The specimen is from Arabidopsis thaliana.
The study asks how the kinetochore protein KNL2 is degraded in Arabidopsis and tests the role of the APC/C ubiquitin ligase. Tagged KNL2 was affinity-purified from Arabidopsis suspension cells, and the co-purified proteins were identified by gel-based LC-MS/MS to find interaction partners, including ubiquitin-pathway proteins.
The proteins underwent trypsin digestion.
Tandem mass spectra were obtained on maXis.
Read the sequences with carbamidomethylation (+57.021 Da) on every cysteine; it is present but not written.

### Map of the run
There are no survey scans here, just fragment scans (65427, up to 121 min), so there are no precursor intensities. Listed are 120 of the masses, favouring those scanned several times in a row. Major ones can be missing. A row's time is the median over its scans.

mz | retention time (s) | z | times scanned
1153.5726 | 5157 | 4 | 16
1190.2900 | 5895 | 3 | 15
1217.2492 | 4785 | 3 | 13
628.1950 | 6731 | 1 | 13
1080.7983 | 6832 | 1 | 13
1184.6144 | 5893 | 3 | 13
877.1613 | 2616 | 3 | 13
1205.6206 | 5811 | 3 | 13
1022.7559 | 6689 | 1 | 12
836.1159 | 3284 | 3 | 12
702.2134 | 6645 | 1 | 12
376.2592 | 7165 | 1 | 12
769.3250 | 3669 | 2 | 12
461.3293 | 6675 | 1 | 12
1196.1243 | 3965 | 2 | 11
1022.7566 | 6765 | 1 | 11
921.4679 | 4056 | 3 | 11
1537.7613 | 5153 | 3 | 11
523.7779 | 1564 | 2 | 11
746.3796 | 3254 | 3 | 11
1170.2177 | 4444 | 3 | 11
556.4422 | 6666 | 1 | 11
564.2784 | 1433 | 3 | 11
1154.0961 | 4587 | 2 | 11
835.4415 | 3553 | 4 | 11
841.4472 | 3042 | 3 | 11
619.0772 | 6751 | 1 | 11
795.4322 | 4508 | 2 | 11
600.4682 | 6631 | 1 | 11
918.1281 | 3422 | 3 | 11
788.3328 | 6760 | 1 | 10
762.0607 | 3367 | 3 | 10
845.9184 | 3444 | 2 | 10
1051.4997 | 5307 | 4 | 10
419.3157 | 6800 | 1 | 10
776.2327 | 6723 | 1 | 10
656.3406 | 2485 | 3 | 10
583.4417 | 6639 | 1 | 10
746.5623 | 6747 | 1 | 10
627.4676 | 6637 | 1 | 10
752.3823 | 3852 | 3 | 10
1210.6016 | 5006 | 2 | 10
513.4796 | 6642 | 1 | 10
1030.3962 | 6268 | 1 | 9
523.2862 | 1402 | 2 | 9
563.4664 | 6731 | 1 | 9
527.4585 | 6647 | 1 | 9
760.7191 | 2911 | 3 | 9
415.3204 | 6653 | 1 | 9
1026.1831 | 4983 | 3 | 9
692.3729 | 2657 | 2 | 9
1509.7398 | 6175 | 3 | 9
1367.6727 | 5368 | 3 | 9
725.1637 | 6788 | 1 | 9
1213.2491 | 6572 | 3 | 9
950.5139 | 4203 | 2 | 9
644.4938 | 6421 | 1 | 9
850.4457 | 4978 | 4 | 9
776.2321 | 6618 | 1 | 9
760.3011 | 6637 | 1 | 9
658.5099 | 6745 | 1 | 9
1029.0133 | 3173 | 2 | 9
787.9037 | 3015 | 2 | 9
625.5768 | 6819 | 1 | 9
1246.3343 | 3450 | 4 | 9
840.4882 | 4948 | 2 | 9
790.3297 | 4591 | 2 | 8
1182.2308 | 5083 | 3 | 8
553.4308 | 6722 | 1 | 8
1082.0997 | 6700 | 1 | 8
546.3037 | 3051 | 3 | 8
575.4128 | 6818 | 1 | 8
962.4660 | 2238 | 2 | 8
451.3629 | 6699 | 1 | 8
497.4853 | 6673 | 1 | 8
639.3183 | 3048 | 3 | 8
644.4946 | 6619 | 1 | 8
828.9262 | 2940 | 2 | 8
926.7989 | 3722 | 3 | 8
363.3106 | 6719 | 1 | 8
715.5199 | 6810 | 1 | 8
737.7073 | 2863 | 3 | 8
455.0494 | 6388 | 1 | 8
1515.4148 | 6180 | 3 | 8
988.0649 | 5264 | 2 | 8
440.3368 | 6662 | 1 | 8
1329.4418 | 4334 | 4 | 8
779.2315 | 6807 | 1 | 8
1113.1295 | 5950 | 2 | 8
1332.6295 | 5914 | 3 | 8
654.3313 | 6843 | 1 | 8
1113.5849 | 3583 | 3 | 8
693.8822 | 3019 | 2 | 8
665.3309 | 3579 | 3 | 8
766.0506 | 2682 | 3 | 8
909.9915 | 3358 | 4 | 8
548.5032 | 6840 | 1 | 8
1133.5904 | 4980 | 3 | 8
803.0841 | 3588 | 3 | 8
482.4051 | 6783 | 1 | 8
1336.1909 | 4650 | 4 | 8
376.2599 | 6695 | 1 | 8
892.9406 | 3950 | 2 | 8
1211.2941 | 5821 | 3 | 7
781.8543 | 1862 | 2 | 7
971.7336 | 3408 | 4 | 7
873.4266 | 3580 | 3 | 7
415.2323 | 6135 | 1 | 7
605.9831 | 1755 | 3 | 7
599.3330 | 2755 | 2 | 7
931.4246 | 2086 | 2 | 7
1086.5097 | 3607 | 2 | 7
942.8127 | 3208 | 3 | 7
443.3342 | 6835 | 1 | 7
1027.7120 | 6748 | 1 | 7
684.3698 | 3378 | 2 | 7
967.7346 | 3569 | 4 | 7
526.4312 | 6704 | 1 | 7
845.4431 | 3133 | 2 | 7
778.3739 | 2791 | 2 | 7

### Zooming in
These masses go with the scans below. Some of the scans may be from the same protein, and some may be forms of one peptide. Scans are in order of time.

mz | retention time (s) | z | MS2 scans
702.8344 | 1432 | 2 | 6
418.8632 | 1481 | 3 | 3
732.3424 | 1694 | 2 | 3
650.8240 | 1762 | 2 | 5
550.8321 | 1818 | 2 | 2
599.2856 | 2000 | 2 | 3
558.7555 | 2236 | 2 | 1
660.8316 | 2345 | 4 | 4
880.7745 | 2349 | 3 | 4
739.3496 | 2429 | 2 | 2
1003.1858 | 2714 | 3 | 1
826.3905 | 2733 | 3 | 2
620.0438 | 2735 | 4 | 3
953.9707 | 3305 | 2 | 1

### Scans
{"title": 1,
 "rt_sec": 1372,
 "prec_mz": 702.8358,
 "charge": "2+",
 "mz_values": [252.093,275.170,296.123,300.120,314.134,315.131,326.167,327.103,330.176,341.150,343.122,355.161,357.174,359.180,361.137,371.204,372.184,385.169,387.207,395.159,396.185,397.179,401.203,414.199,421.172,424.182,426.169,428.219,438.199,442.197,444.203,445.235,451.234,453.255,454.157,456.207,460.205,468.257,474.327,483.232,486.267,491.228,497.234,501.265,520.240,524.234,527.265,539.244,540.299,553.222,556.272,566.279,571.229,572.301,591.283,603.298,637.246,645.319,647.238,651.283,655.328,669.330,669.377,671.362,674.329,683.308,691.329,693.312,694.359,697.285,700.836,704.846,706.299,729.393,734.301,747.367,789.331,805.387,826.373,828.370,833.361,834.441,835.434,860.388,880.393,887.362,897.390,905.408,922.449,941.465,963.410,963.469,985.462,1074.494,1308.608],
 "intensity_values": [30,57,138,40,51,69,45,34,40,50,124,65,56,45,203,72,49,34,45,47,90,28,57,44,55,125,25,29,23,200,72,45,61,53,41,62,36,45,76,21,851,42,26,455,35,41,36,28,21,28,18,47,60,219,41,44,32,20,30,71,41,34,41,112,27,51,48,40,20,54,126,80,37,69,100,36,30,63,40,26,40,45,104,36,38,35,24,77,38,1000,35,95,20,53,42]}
Fragment annotation: {"275.170": "y2", "296.123": "b3-H2O", "314.134": "b3", "355.161": "int(PEQ)", "414.199": "a4", "421.172": "int(QEY)", "424.182": "b4-H2O", "442.197": "b4", "501.265": "y4", "520.240": "int(QEYV)", "553.222": "b5-H2O", "571.229": "b5", "572.301": "y5", "671.362": "y6", "706.299": "a6", "734.301": "b6", "833.361": "b7", "834.441": "y7", "887.362": "b8-NH3", "963.469": "y8", "1074.494": "y9-NH3"}
Peptide matches: {"PSEQEYVAPEQK": "very strong"}
From: hypothetical protein (AT9943_LOCUS18664, A0A7G2F6T4)

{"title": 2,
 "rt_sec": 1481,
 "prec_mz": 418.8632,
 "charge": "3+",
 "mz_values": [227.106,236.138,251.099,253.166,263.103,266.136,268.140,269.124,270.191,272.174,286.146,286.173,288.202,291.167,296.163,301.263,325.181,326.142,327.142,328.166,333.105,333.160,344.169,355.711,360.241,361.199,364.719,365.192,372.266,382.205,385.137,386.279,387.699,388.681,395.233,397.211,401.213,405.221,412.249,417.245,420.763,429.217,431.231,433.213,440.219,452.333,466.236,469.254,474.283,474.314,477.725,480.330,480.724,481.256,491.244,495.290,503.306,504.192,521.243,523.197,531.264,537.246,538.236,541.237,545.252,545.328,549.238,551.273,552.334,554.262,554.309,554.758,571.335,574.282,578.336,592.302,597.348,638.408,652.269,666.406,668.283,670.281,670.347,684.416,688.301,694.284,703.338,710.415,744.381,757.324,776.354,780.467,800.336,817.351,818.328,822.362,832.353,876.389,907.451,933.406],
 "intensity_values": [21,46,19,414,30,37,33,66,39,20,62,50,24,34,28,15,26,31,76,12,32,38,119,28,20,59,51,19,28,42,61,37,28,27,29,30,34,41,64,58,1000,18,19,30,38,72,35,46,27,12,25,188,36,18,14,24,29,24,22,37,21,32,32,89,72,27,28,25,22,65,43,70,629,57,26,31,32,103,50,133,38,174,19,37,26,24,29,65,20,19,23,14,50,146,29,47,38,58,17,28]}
Fragment annotation: {"291.167": "y3", "405.221": "a3", "433.213": "b3", "480.724": "y9-H2O++", "545.252": "y10-H2O++", "554.262": "y10++", "668.283": "y6", "800.336": "b7-NH3", "817.351": "b7", "822.362": "y8"}
Peptide matches: {"FERPGDDFSGK": "strong"}
From: hypothetical protein (AT9943_LOCUS18664, A0A7G2F6T4)

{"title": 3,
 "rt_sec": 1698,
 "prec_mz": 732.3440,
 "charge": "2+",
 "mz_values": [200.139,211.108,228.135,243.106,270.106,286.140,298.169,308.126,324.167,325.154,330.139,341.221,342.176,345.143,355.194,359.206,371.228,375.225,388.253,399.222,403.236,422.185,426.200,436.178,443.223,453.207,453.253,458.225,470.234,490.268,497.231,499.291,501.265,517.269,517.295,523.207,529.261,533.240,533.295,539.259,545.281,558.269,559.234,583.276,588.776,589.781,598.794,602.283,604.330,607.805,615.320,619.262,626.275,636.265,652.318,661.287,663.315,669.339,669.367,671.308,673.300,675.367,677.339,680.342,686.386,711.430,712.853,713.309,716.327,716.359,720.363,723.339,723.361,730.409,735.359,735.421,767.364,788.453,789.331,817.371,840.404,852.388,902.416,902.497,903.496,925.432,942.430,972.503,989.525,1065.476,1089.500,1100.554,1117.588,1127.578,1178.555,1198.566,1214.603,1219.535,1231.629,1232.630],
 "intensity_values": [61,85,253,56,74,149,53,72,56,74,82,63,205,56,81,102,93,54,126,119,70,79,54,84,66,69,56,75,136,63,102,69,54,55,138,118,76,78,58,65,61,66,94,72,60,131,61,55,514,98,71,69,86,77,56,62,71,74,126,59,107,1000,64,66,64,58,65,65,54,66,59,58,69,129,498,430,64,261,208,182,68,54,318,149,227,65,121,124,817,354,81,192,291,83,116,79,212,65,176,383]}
Fragment annotation: {"286.140": "b3", "371.228": "a4", "399.222": "b4", "422.185": "y3", "533.240": "y8++", "559.234": "y4", "589.781": "y9++", "675.367": "b6", "723.339": "precursor-H2O++", "789.331": "y6", "902.416": "y7", "1065.476": "y8", "1178.555": "y9"}
Peptide matches: {"GEVLYLETHSCR": "strong"}
From: hypothetical protein (AT9943_LOCUS18664, A0A7G2F6T4)

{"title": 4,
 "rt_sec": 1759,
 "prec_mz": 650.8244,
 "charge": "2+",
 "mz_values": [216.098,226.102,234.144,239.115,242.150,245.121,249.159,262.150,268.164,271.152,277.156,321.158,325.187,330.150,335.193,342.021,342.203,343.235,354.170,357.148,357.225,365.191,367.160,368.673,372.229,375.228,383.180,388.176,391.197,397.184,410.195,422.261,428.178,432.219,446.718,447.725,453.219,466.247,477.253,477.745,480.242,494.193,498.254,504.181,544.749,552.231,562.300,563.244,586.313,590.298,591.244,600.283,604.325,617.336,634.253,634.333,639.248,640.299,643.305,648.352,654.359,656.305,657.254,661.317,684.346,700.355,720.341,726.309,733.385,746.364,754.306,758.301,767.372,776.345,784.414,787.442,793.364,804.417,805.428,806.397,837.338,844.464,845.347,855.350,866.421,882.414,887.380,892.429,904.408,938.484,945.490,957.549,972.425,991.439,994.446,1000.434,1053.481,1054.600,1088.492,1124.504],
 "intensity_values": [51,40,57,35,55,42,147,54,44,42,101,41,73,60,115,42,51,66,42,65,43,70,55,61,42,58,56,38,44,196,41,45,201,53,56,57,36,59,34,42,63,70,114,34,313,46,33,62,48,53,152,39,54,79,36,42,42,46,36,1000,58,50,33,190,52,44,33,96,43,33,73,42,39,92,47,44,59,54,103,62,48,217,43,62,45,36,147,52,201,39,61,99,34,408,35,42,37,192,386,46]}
Fragment annotation: {"234.144": "y2", "335.193": "y3", "428.178": "int(PSQD)", "480.242": "y4-H2O", "498.254": "y4", "544.749": "y9++", "591.244": "int(PSQDY)", "643.305": "y5-H2O", "661.317": "y5", "754.306": "int(PSQDYY)", "776.345": "y6", "887.380": "y7-NH3", "904.408": "y7", "991.439": "y8", "1088.492": "y9"}
Peptide matches: {"VLPSQDYYTSK": "very strong"}
From: hypothetical protein (AT9943_LOCUS18664, A0A7G2F6T4)
Looks chimeric with: HSVTSSHGVPLGGIGAGSIGR/3 at m/z 649.35, with y7 617.336, y9 787.442, b8 793.364, y10 844.464, b9 892.429, y11 957.549, y12 1054.600

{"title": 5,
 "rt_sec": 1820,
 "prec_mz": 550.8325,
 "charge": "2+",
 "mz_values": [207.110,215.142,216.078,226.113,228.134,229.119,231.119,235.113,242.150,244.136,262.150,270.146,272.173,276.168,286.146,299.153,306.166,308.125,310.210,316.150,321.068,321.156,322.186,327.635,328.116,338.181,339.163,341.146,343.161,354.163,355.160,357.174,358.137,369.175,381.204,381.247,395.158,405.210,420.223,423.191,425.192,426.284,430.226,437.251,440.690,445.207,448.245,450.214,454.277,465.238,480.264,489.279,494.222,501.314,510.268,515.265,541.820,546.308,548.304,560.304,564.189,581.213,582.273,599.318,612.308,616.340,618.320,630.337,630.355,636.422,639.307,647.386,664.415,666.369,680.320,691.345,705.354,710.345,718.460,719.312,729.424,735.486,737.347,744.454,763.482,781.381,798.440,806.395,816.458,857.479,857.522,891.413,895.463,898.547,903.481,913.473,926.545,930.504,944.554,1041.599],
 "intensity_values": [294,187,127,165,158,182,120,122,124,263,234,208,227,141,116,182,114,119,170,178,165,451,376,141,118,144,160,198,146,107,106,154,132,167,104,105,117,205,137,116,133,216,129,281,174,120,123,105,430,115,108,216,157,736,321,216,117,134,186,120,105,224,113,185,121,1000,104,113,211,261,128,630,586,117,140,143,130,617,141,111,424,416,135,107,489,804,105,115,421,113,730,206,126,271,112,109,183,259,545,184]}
Fragment annotation: {"276.168": "b5++", "310.210": "int(PLV)", "321.156": "y2-NH3", "338.181": "y2", "420.223": "y3-NH3", "426.284": "a4", "437.251": "y3", "454.277": "b4", "541.820": "precursor-H2O++", "630.355": "y5-NH3", "636.422": "a6", "647.386": "y5", "664.415": "b6", "735.486": "a7", "763.482": "b7", "857.522": "y7", "898.547": "a8", "926.545": "b8", "944.554": "y8"}
Peptide matches: {"RSPLPLVYR": "very strong"}
From: hypothetical protein (AT9943_LOCUS18664, A0A7G2F6T4)

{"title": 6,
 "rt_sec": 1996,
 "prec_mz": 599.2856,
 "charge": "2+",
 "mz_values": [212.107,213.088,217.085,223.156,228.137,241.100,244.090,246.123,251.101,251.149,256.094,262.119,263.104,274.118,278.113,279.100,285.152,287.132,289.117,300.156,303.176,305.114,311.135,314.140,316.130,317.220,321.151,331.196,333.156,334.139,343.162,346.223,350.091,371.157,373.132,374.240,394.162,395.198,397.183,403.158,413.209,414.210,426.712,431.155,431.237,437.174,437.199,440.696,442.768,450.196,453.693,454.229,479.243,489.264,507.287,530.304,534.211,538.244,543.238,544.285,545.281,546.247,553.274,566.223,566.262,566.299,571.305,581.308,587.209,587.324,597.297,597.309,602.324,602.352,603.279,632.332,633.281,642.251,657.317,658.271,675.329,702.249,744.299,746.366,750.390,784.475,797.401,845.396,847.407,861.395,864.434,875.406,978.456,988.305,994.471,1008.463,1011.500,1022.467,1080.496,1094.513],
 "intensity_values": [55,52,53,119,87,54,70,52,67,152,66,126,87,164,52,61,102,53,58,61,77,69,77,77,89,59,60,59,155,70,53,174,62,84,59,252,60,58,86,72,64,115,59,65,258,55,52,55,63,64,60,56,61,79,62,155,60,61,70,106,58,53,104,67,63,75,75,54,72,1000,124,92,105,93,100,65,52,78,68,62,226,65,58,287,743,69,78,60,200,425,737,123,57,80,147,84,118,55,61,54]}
Fragment annotation: {"303.176": "y2", "316.130": "b3-H2O", "333.156": "int(AFN)", "334.139": "b3", "414.210": "y3-NH3", "431.155": "b4-NH3", "431.237": "y3", "530.304": "y4", "587.324": "y5", "750.390": "y6", "847.407": "y7-NH3", "864.434": "y7", "994.471": "y8-NH3", "1011.500": "y8"}
Peptide matches: {"DAFNYGVQQR": "very strong"}
From: hypothetical protein (AT9943_LOCUS18664, A0A7G2F6T4)

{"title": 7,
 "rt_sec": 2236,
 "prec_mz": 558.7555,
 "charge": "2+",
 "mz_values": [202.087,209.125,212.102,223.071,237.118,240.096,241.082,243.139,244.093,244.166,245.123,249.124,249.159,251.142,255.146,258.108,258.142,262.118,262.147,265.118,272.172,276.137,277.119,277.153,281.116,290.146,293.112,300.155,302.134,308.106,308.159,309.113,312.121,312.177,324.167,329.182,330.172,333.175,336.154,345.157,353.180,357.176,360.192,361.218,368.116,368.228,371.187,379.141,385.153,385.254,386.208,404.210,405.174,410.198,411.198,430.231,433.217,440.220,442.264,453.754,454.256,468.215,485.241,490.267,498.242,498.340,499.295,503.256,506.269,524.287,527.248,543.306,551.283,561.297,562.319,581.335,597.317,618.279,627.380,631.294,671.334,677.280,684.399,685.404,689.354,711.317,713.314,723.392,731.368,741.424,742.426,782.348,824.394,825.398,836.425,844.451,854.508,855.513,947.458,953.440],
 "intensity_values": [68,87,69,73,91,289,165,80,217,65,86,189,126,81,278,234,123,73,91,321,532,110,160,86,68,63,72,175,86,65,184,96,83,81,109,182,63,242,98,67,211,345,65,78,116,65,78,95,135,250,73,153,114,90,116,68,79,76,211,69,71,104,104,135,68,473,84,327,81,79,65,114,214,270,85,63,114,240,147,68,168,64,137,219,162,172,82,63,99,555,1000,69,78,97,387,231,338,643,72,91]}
Fragment annotation: {"258.142": "y2-H2O", "265.118": "a2", "293.112": "b2", "333.175": "y3", "386.208": "y4-H2O", "404.210": "y4", "468.215": "y8-H2O++", "551.283": "y5", "711.317": "y6", "824.394": "y7", "953.440": "y8"}
Peptide matches: {"YELCFAGEK": "strong"}
From: hypothetical protein (AT9943_LOCUS18664, A0A7G2F6T4)

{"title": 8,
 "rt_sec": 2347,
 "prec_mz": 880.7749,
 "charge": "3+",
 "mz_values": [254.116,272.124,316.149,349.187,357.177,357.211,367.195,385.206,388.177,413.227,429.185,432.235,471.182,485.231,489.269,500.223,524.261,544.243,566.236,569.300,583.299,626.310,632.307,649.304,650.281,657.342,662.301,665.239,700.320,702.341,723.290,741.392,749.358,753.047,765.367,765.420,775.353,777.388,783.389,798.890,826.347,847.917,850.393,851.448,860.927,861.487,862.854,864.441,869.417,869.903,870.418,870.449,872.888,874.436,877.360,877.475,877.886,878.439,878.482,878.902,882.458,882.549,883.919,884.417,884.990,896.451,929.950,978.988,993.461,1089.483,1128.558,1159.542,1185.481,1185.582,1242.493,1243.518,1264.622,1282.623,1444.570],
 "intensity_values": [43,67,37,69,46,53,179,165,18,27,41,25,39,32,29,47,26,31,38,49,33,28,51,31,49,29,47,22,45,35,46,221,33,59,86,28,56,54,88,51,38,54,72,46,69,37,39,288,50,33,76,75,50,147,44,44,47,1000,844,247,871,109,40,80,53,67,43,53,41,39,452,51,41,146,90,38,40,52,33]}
Fragment annotation: {"254.116": "b3-H2O", "272.124": "b3", "357.211": "a4", "367.195": "b4-H2O", "385.206": "b4", "583.299": "b6", "657.342": "int(PHLTHA)", "741.392": "y13++", "765.420": "b8-H2O", "798.890": "y14++", "870.449": "b9", "878.439": "y8-H2O", "896.451": "y8", "978.988": "y18++", "1128.558": "y21++", "1159.542": "b12"}
Peptide matches: {"SPSLPTTVSSSDPHLTHAPVPMEPR": "strong"}
From: hypothetical protein (AT9943_LOCUS18664, A0A7G2F6T4)

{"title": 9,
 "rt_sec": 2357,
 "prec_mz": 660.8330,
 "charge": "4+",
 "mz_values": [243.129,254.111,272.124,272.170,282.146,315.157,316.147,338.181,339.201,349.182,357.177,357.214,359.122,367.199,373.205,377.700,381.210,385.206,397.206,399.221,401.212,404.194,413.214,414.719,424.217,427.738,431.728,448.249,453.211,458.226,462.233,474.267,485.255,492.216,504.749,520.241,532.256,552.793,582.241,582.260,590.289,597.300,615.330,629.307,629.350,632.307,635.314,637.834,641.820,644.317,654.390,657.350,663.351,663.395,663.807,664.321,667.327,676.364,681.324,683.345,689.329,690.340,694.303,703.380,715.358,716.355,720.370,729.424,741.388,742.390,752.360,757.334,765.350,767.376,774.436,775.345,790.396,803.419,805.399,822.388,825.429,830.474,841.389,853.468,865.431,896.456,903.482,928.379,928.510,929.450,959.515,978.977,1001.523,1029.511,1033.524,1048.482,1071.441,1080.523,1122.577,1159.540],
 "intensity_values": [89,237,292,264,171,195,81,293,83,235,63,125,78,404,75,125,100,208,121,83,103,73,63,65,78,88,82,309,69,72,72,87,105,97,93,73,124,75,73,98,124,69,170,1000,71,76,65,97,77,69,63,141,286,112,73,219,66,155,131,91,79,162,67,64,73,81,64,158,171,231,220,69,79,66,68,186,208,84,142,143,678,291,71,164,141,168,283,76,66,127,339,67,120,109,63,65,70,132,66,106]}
The same neutral mass as scan 8, at another charge and at about the same time. Recurring here: that scan's b3, b4, b12, y8, y13++ and y18++.
Fragment annotation: {"254.111": "b3-H2O", "272.124": "b3", "272.170": "y2", "315.157": "y5++", "357.214": "a4", "367.199": "b4-H2O", "385.206": "b4", "399.221": "int(SLPT)", "401.212": "y3", "413.214": "y7++", "532.256": "y4", "615.330": "y11-H2O++", "629.307": "y5", "657.350": "int(PHLTHA)", "720.370": "y20+++", "741.388": "y13++", "790.396": "b23+++", "825.429": "y7", "896.456": "y8", "929.450": "y17++", "978.977": "y18++", "1029.511": "y19++", "1033.524": "y9", "1159.540": "b12"}
Peptide matches: {"SPSLPTTVSSSDPHLTHAPVPMEPR": "very strong"}
From: hypothetical protein (AT9943_LOCUS18664, A0A7G2F6T4)

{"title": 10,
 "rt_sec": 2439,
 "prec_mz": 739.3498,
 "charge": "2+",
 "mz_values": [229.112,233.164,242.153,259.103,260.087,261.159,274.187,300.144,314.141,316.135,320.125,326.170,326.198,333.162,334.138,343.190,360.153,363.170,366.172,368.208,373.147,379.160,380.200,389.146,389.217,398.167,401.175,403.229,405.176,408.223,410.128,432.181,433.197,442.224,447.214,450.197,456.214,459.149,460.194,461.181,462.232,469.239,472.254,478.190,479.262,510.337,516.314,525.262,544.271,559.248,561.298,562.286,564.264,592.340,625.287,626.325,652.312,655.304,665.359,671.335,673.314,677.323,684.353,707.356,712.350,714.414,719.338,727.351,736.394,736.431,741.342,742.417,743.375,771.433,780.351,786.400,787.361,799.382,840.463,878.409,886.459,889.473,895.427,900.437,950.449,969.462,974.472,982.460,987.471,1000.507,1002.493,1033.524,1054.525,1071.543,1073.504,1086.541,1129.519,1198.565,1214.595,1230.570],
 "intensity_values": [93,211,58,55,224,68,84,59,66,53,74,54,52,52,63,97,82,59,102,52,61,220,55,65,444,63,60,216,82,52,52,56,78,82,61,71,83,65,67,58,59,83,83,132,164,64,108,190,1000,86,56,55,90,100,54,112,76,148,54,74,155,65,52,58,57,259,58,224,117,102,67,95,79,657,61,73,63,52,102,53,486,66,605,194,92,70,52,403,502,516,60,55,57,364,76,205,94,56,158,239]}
Fragment annotation: {"260.087": "b3", "274.187": "y2", "320.125": "int(GDF)", "334.138": "int(DFA)", "389.146": "b4-H2O", "403.229": "y3", "450.197": "a5", "478.190": "b5", "516.314": "y4", "714.414": "y6", "771.433": "y7", "886.459": "y8", "1000.507": "y9", "1054.525": "y10-NH3", "1071.543": "y10"}
Peptide matches: {"SGDFANN(deam)GPTLEVR": "very strong"}
From: hypothetical protein (AT9943_LOCUS18664, A0A7G2F6T4)

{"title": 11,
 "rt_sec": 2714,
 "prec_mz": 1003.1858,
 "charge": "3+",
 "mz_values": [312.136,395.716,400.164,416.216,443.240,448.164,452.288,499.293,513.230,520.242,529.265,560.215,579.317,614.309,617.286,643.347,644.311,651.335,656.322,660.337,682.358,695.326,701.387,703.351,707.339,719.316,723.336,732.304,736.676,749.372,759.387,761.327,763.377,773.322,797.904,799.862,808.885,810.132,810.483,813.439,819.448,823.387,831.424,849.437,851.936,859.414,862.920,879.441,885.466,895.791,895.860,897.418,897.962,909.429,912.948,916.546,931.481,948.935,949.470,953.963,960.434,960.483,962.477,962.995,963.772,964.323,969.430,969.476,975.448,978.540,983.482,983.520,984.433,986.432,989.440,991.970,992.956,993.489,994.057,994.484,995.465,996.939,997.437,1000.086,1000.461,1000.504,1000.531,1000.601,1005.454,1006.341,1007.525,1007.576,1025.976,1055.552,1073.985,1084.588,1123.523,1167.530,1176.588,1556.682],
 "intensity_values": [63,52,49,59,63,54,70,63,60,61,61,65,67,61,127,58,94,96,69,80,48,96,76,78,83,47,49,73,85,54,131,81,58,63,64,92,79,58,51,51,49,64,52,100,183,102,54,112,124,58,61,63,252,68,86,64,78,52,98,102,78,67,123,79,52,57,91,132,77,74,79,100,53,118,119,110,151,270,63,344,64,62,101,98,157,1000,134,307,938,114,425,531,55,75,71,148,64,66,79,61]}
Fragment annotation: {"443.240": "b9++", "643.347": "b7", "797.904": "b16++", "862.920": "y16++", "885.466": "b9", "897.962": "b18++", "953.963": "b19-NH3++", "960.483": "y28+++", "962.477": "b19++", "1084.588": "y10"}
Peptide matches: {"KGGGTIELEPSLTHSSTVEPTLAPMAVER": "weak"}
From: hypothetical protein (AT9943_LOCUS18664, A0A7G2F6T4), if the peptide is right

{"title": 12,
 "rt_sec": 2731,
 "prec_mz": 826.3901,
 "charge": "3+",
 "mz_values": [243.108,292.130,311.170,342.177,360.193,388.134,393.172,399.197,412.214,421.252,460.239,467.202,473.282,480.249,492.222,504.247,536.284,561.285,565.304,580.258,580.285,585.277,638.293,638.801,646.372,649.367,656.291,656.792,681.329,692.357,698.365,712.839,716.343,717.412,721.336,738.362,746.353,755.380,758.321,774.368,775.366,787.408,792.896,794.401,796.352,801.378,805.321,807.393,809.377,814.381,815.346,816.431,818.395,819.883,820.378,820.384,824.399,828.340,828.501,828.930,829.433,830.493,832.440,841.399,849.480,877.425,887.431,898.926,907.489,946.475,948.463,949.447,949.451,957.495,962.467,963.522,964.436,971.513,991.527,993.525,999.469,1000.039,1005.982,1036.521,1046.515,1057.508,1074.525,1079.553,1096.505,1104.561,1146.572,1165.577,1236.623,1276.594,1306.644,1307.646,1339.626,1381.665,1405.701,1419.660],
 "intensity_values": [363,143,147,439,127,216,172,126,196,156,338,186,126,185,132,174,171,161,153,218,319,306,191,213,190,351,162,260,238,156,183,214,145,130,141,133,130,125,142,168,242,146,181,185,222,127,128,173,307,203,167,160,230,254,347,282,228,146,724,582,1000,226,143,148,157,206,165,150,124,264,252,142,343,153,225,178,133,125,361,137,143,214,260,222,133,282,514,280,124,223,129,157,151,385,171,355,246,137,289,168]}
Fragment annotation: {"421.252": "y3", "467.202": "b4", "536.284": "y4", "580.285": "b5", "649.367": "y5", "656.792": "b12++", "681.329": "b6", "755.380": "y13++", "796.352": "b7", "820.384": "precursor-H2O+++", "832.440": "y7-NH3", "841.399": "y15++", "849.480": "y7", "898.926": "y16++", "949.447": "y17++", "963.522": "y8", "1005.982": "y18++", "1074.525": "y19++", "1096.505": "b10", "1165.577": "y10", "1381.665": "y12"}
Peptide matches: {"SQNHLTN(deam)GDKTDSDNSLIDVFR": "very strong"}
From: hypothetical protein (AT9943_LOCUS18664, A0A7G2F6T4)

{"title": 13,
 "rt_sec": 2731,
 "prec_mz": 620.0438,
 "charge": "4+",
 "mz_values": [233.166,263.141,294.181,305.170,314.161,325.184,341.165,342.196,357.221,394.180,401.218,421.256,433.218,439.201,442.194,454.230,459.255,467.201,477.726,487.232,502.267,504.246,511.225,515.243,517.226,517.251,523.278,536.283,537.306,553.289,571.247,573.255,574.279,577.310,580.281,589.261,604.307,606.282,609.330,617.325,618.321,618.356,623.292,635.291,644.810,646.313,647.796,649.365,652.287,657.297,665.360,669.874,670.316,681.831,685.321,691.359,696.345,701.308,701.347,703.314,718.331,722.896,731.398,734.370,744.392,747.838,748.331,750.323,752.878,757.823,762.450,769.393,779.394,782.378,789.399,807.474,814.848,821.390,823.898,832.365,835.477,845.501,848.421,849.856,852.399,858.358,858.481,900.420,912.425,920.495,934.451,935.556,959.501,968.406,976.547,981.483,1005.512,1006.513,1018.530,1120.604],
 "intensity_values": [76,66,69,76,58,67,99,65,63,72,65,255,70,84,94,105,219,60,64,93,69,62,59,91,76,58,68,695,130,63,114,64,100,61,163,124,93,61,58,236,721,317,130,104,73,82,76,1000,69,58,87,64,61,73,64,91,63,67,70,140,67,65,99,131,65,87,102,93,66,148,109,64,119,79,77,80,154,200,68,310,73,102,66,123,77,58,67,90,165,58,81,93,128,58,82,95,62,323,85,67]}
Same neutral mass as scan 12, in a different charge state and at about the same time. Shared peaks include scan 12's b4, b5, y3, y4 and y5.
Fragment annotation: {"325.184": "y5++", "341.165": "b6++", "421.256": "y3", "467.201": "b4", "536.283": "y4", "580.281": "b5", "647.796": "b12-H2O++", "649.365": "y5", "757.823": "b14++", "762.450": "y6", "814.848": "b15++", "849.856": "b16-NH3++", "858.358": "b16++", "968.406": "b9"}
Peptide matches: {"SQNHLTN(deam)GDKTDSDNSLIDVFR": "moderate"}
From: hypothetical protein (AT9943_LOCUS18664, A0A7G2F6T4), if the peptide is right

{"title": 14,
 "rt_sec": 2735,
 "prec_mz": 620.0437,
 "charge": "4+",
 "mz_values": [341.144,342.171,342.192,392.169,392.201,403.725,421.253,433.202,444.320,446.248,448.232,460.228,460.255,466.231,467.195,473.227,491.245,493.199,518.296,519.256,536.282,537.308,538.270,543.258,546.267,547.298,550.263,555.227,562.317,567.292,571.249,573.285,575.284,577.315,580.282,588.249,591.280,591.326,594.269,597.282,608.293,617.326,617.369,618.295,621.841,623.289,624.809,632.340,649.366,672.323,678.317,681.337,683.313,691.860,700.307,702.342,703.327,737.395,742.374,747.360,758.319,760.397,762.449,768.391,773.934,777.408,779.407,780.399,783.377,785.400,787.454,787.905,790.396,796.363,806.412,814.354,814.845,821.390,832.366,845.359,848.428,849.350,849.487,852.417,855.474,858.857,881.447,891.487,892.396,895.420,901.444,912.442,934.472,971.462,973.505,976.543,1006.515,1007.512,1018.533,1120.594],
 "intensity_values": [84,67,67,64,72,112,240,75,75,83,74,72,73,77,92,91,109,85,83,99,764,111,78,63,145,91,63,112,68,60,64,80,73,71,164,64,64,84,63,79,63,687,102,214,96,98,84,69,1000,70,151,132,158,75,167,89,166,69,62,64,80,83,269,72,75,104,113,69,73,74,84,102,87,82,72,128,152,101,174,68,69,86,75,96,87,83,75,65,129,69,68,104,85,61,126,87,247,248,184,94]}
The same neutral mass as scan 12, at another charge and at about the same time. Recurring here: that scan's b4, b5, b6, b7, y3, y4, y5 and y7.
Fragment annotation: {"421.253": "y3", "467.195": "b4", "519.256": "y4-NH3", "536.282": "y4", "580.282": "b5", "632.340": "y5-NH3", "649.366": "y5", "681.337": "b6", "700.307": "b13++", "762.449": "y6", "796.363": "b7", "814.845": "b15++", "849.350": "b16-H2O++", "849.487": "y7", "971.462": "b18++"}
Peptide matches: {"SQNHLTN(deam)GDKTDSDNSLIDVFR": "strong"}
From: hypothetical protein (AT9943_LOCUS18664, A0A7G2F6T4)

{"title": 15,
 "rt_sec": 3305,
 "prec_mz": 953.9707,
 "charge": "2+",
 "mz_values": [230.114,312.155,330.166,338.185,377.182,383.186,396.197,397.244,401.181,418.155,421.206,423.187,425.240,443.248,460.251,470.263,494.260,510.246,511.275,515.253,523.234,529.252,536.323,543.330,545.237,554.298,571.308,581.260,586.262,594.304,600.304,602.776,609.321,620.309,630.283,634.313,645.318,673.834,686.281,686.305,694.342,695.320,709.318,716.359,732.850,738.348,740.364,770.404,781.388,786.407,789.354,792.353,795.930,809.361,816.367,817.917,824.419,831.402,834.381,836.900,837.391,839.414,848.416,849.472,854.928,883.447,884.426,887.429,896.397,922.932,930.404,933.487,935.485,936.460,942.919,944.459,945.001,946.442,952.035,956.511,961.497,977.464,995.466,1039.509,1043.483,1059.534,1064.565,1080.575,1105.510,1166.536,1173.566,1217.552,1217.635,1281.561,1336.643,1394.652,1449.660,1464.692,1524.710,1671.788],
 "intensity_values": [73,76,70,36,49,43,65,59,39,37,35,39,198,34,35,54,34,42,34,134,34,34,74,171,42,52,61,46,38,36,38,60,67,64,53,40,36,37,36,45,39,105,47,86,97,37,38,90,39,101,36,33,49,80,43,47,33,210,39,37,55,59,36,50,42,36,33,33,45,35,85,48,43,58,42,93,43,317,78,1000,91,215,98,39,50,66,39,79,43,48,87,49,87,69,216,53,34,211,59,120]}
Fragment annotation: {"312.155": "b3-H2O", "330.166": "b3", "425.240": "b4-H2O", "443.248": "b4", "543.330": "y4", "571.308": "b5", "716.359": "b6-H2O", "732.850": "y11++", "786.407": "y6", "848.416": "b7", "944.459": "b8-NH3", "946.442": "y7", "961.497": "b8", "1059.534": "y8", "1173.566": "y9", "1217.552": "b10-H2O", "1336.643": "y10", "1464.692": "y11"}
Peptide matches: {"EVTIQYNLCNEPWIK": "very strong"}
From: hypothetical protein (AT9943_LOCUS18664, A0A7G2F6T4)
Looks chimeric with: VFVNDQYLNWDPENR/2 at m/z 954.95, with b4 460.251, y4 515.253, y5 630.283, y6 816.367, y7 930.404, y8 1043.483

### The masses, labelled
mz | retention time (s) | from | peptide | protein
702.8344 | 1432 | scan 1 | PSEQEYVAPEQK | hypothetical protein (A0A7G2F6T4)
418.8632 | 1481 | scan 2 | FERPGDDFSGK | hypothetical protein (A0A7G2F6T4)
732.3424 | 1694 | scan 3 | GEVLYLETHSCR | hypothetical protein (A0A7G2F6T4)
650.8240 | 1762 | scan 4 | VLPSQDYYTSK | hypothetical protein (A0A7G2F6T4)
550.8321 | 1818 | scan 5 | RSPLPLVYR | hypothetical protein (A0A7G2F6T4)
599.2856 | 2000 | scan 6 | DAFNYGVQQR | hypothetical protein (A0A7G2F6T4)
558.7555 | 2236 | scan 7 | YELCFAGEK | hypothetical protein (A0A7G2F6T4)
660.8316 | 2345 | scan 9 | SPSLPTTVSSSDPHLTHAPVPMEPR | hypothetical protein (A0A7G2F6T4)
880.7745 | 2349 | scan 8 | SPSLPTTVSSSDPHLTHAPVPMEPR | hypothetical protein (A0A7G2F6T4)
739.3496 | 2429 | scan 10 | SGDFANN(deam)GPTLEVR | hypothetical protein (A0A7G2F6T4)
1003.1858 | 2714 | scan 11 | KGGGTIELEPSLTHSSTVEPTLAPMAVER (uncertain) | hypothetical protein (A0A7G2F6T4), if the peptide is right
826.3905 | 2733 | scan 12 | SQNHLTN(deam)GDKTDSDNSLIDVFR | hypothetical protein (A0A7G2F6T4)
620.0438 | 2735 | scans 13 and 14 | SQNHLTN(deam)GDKTDSDNSLIDVFR | hypothetical protein (A0A7G2F6T4)
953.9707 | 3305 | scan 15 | EVTIQYNLCNEPWIK | hypothetical protein (A0A7G2F6T4)

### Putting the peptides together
- Scans 1, 2, 3, 4, 5, 6, 7, 8, 9, 10, 12, 14 and 15: 11 peptides of hypothetical protein (AT9943_LOCUS18664, A0A7G2F6T4). These scans cover residues 118-151, 236-246, 451-462, 520-529, 592-605, 665-675, 751-765, 789-809 and 835-856 of its 966 residues. Scans 11 and 13 may belong here too.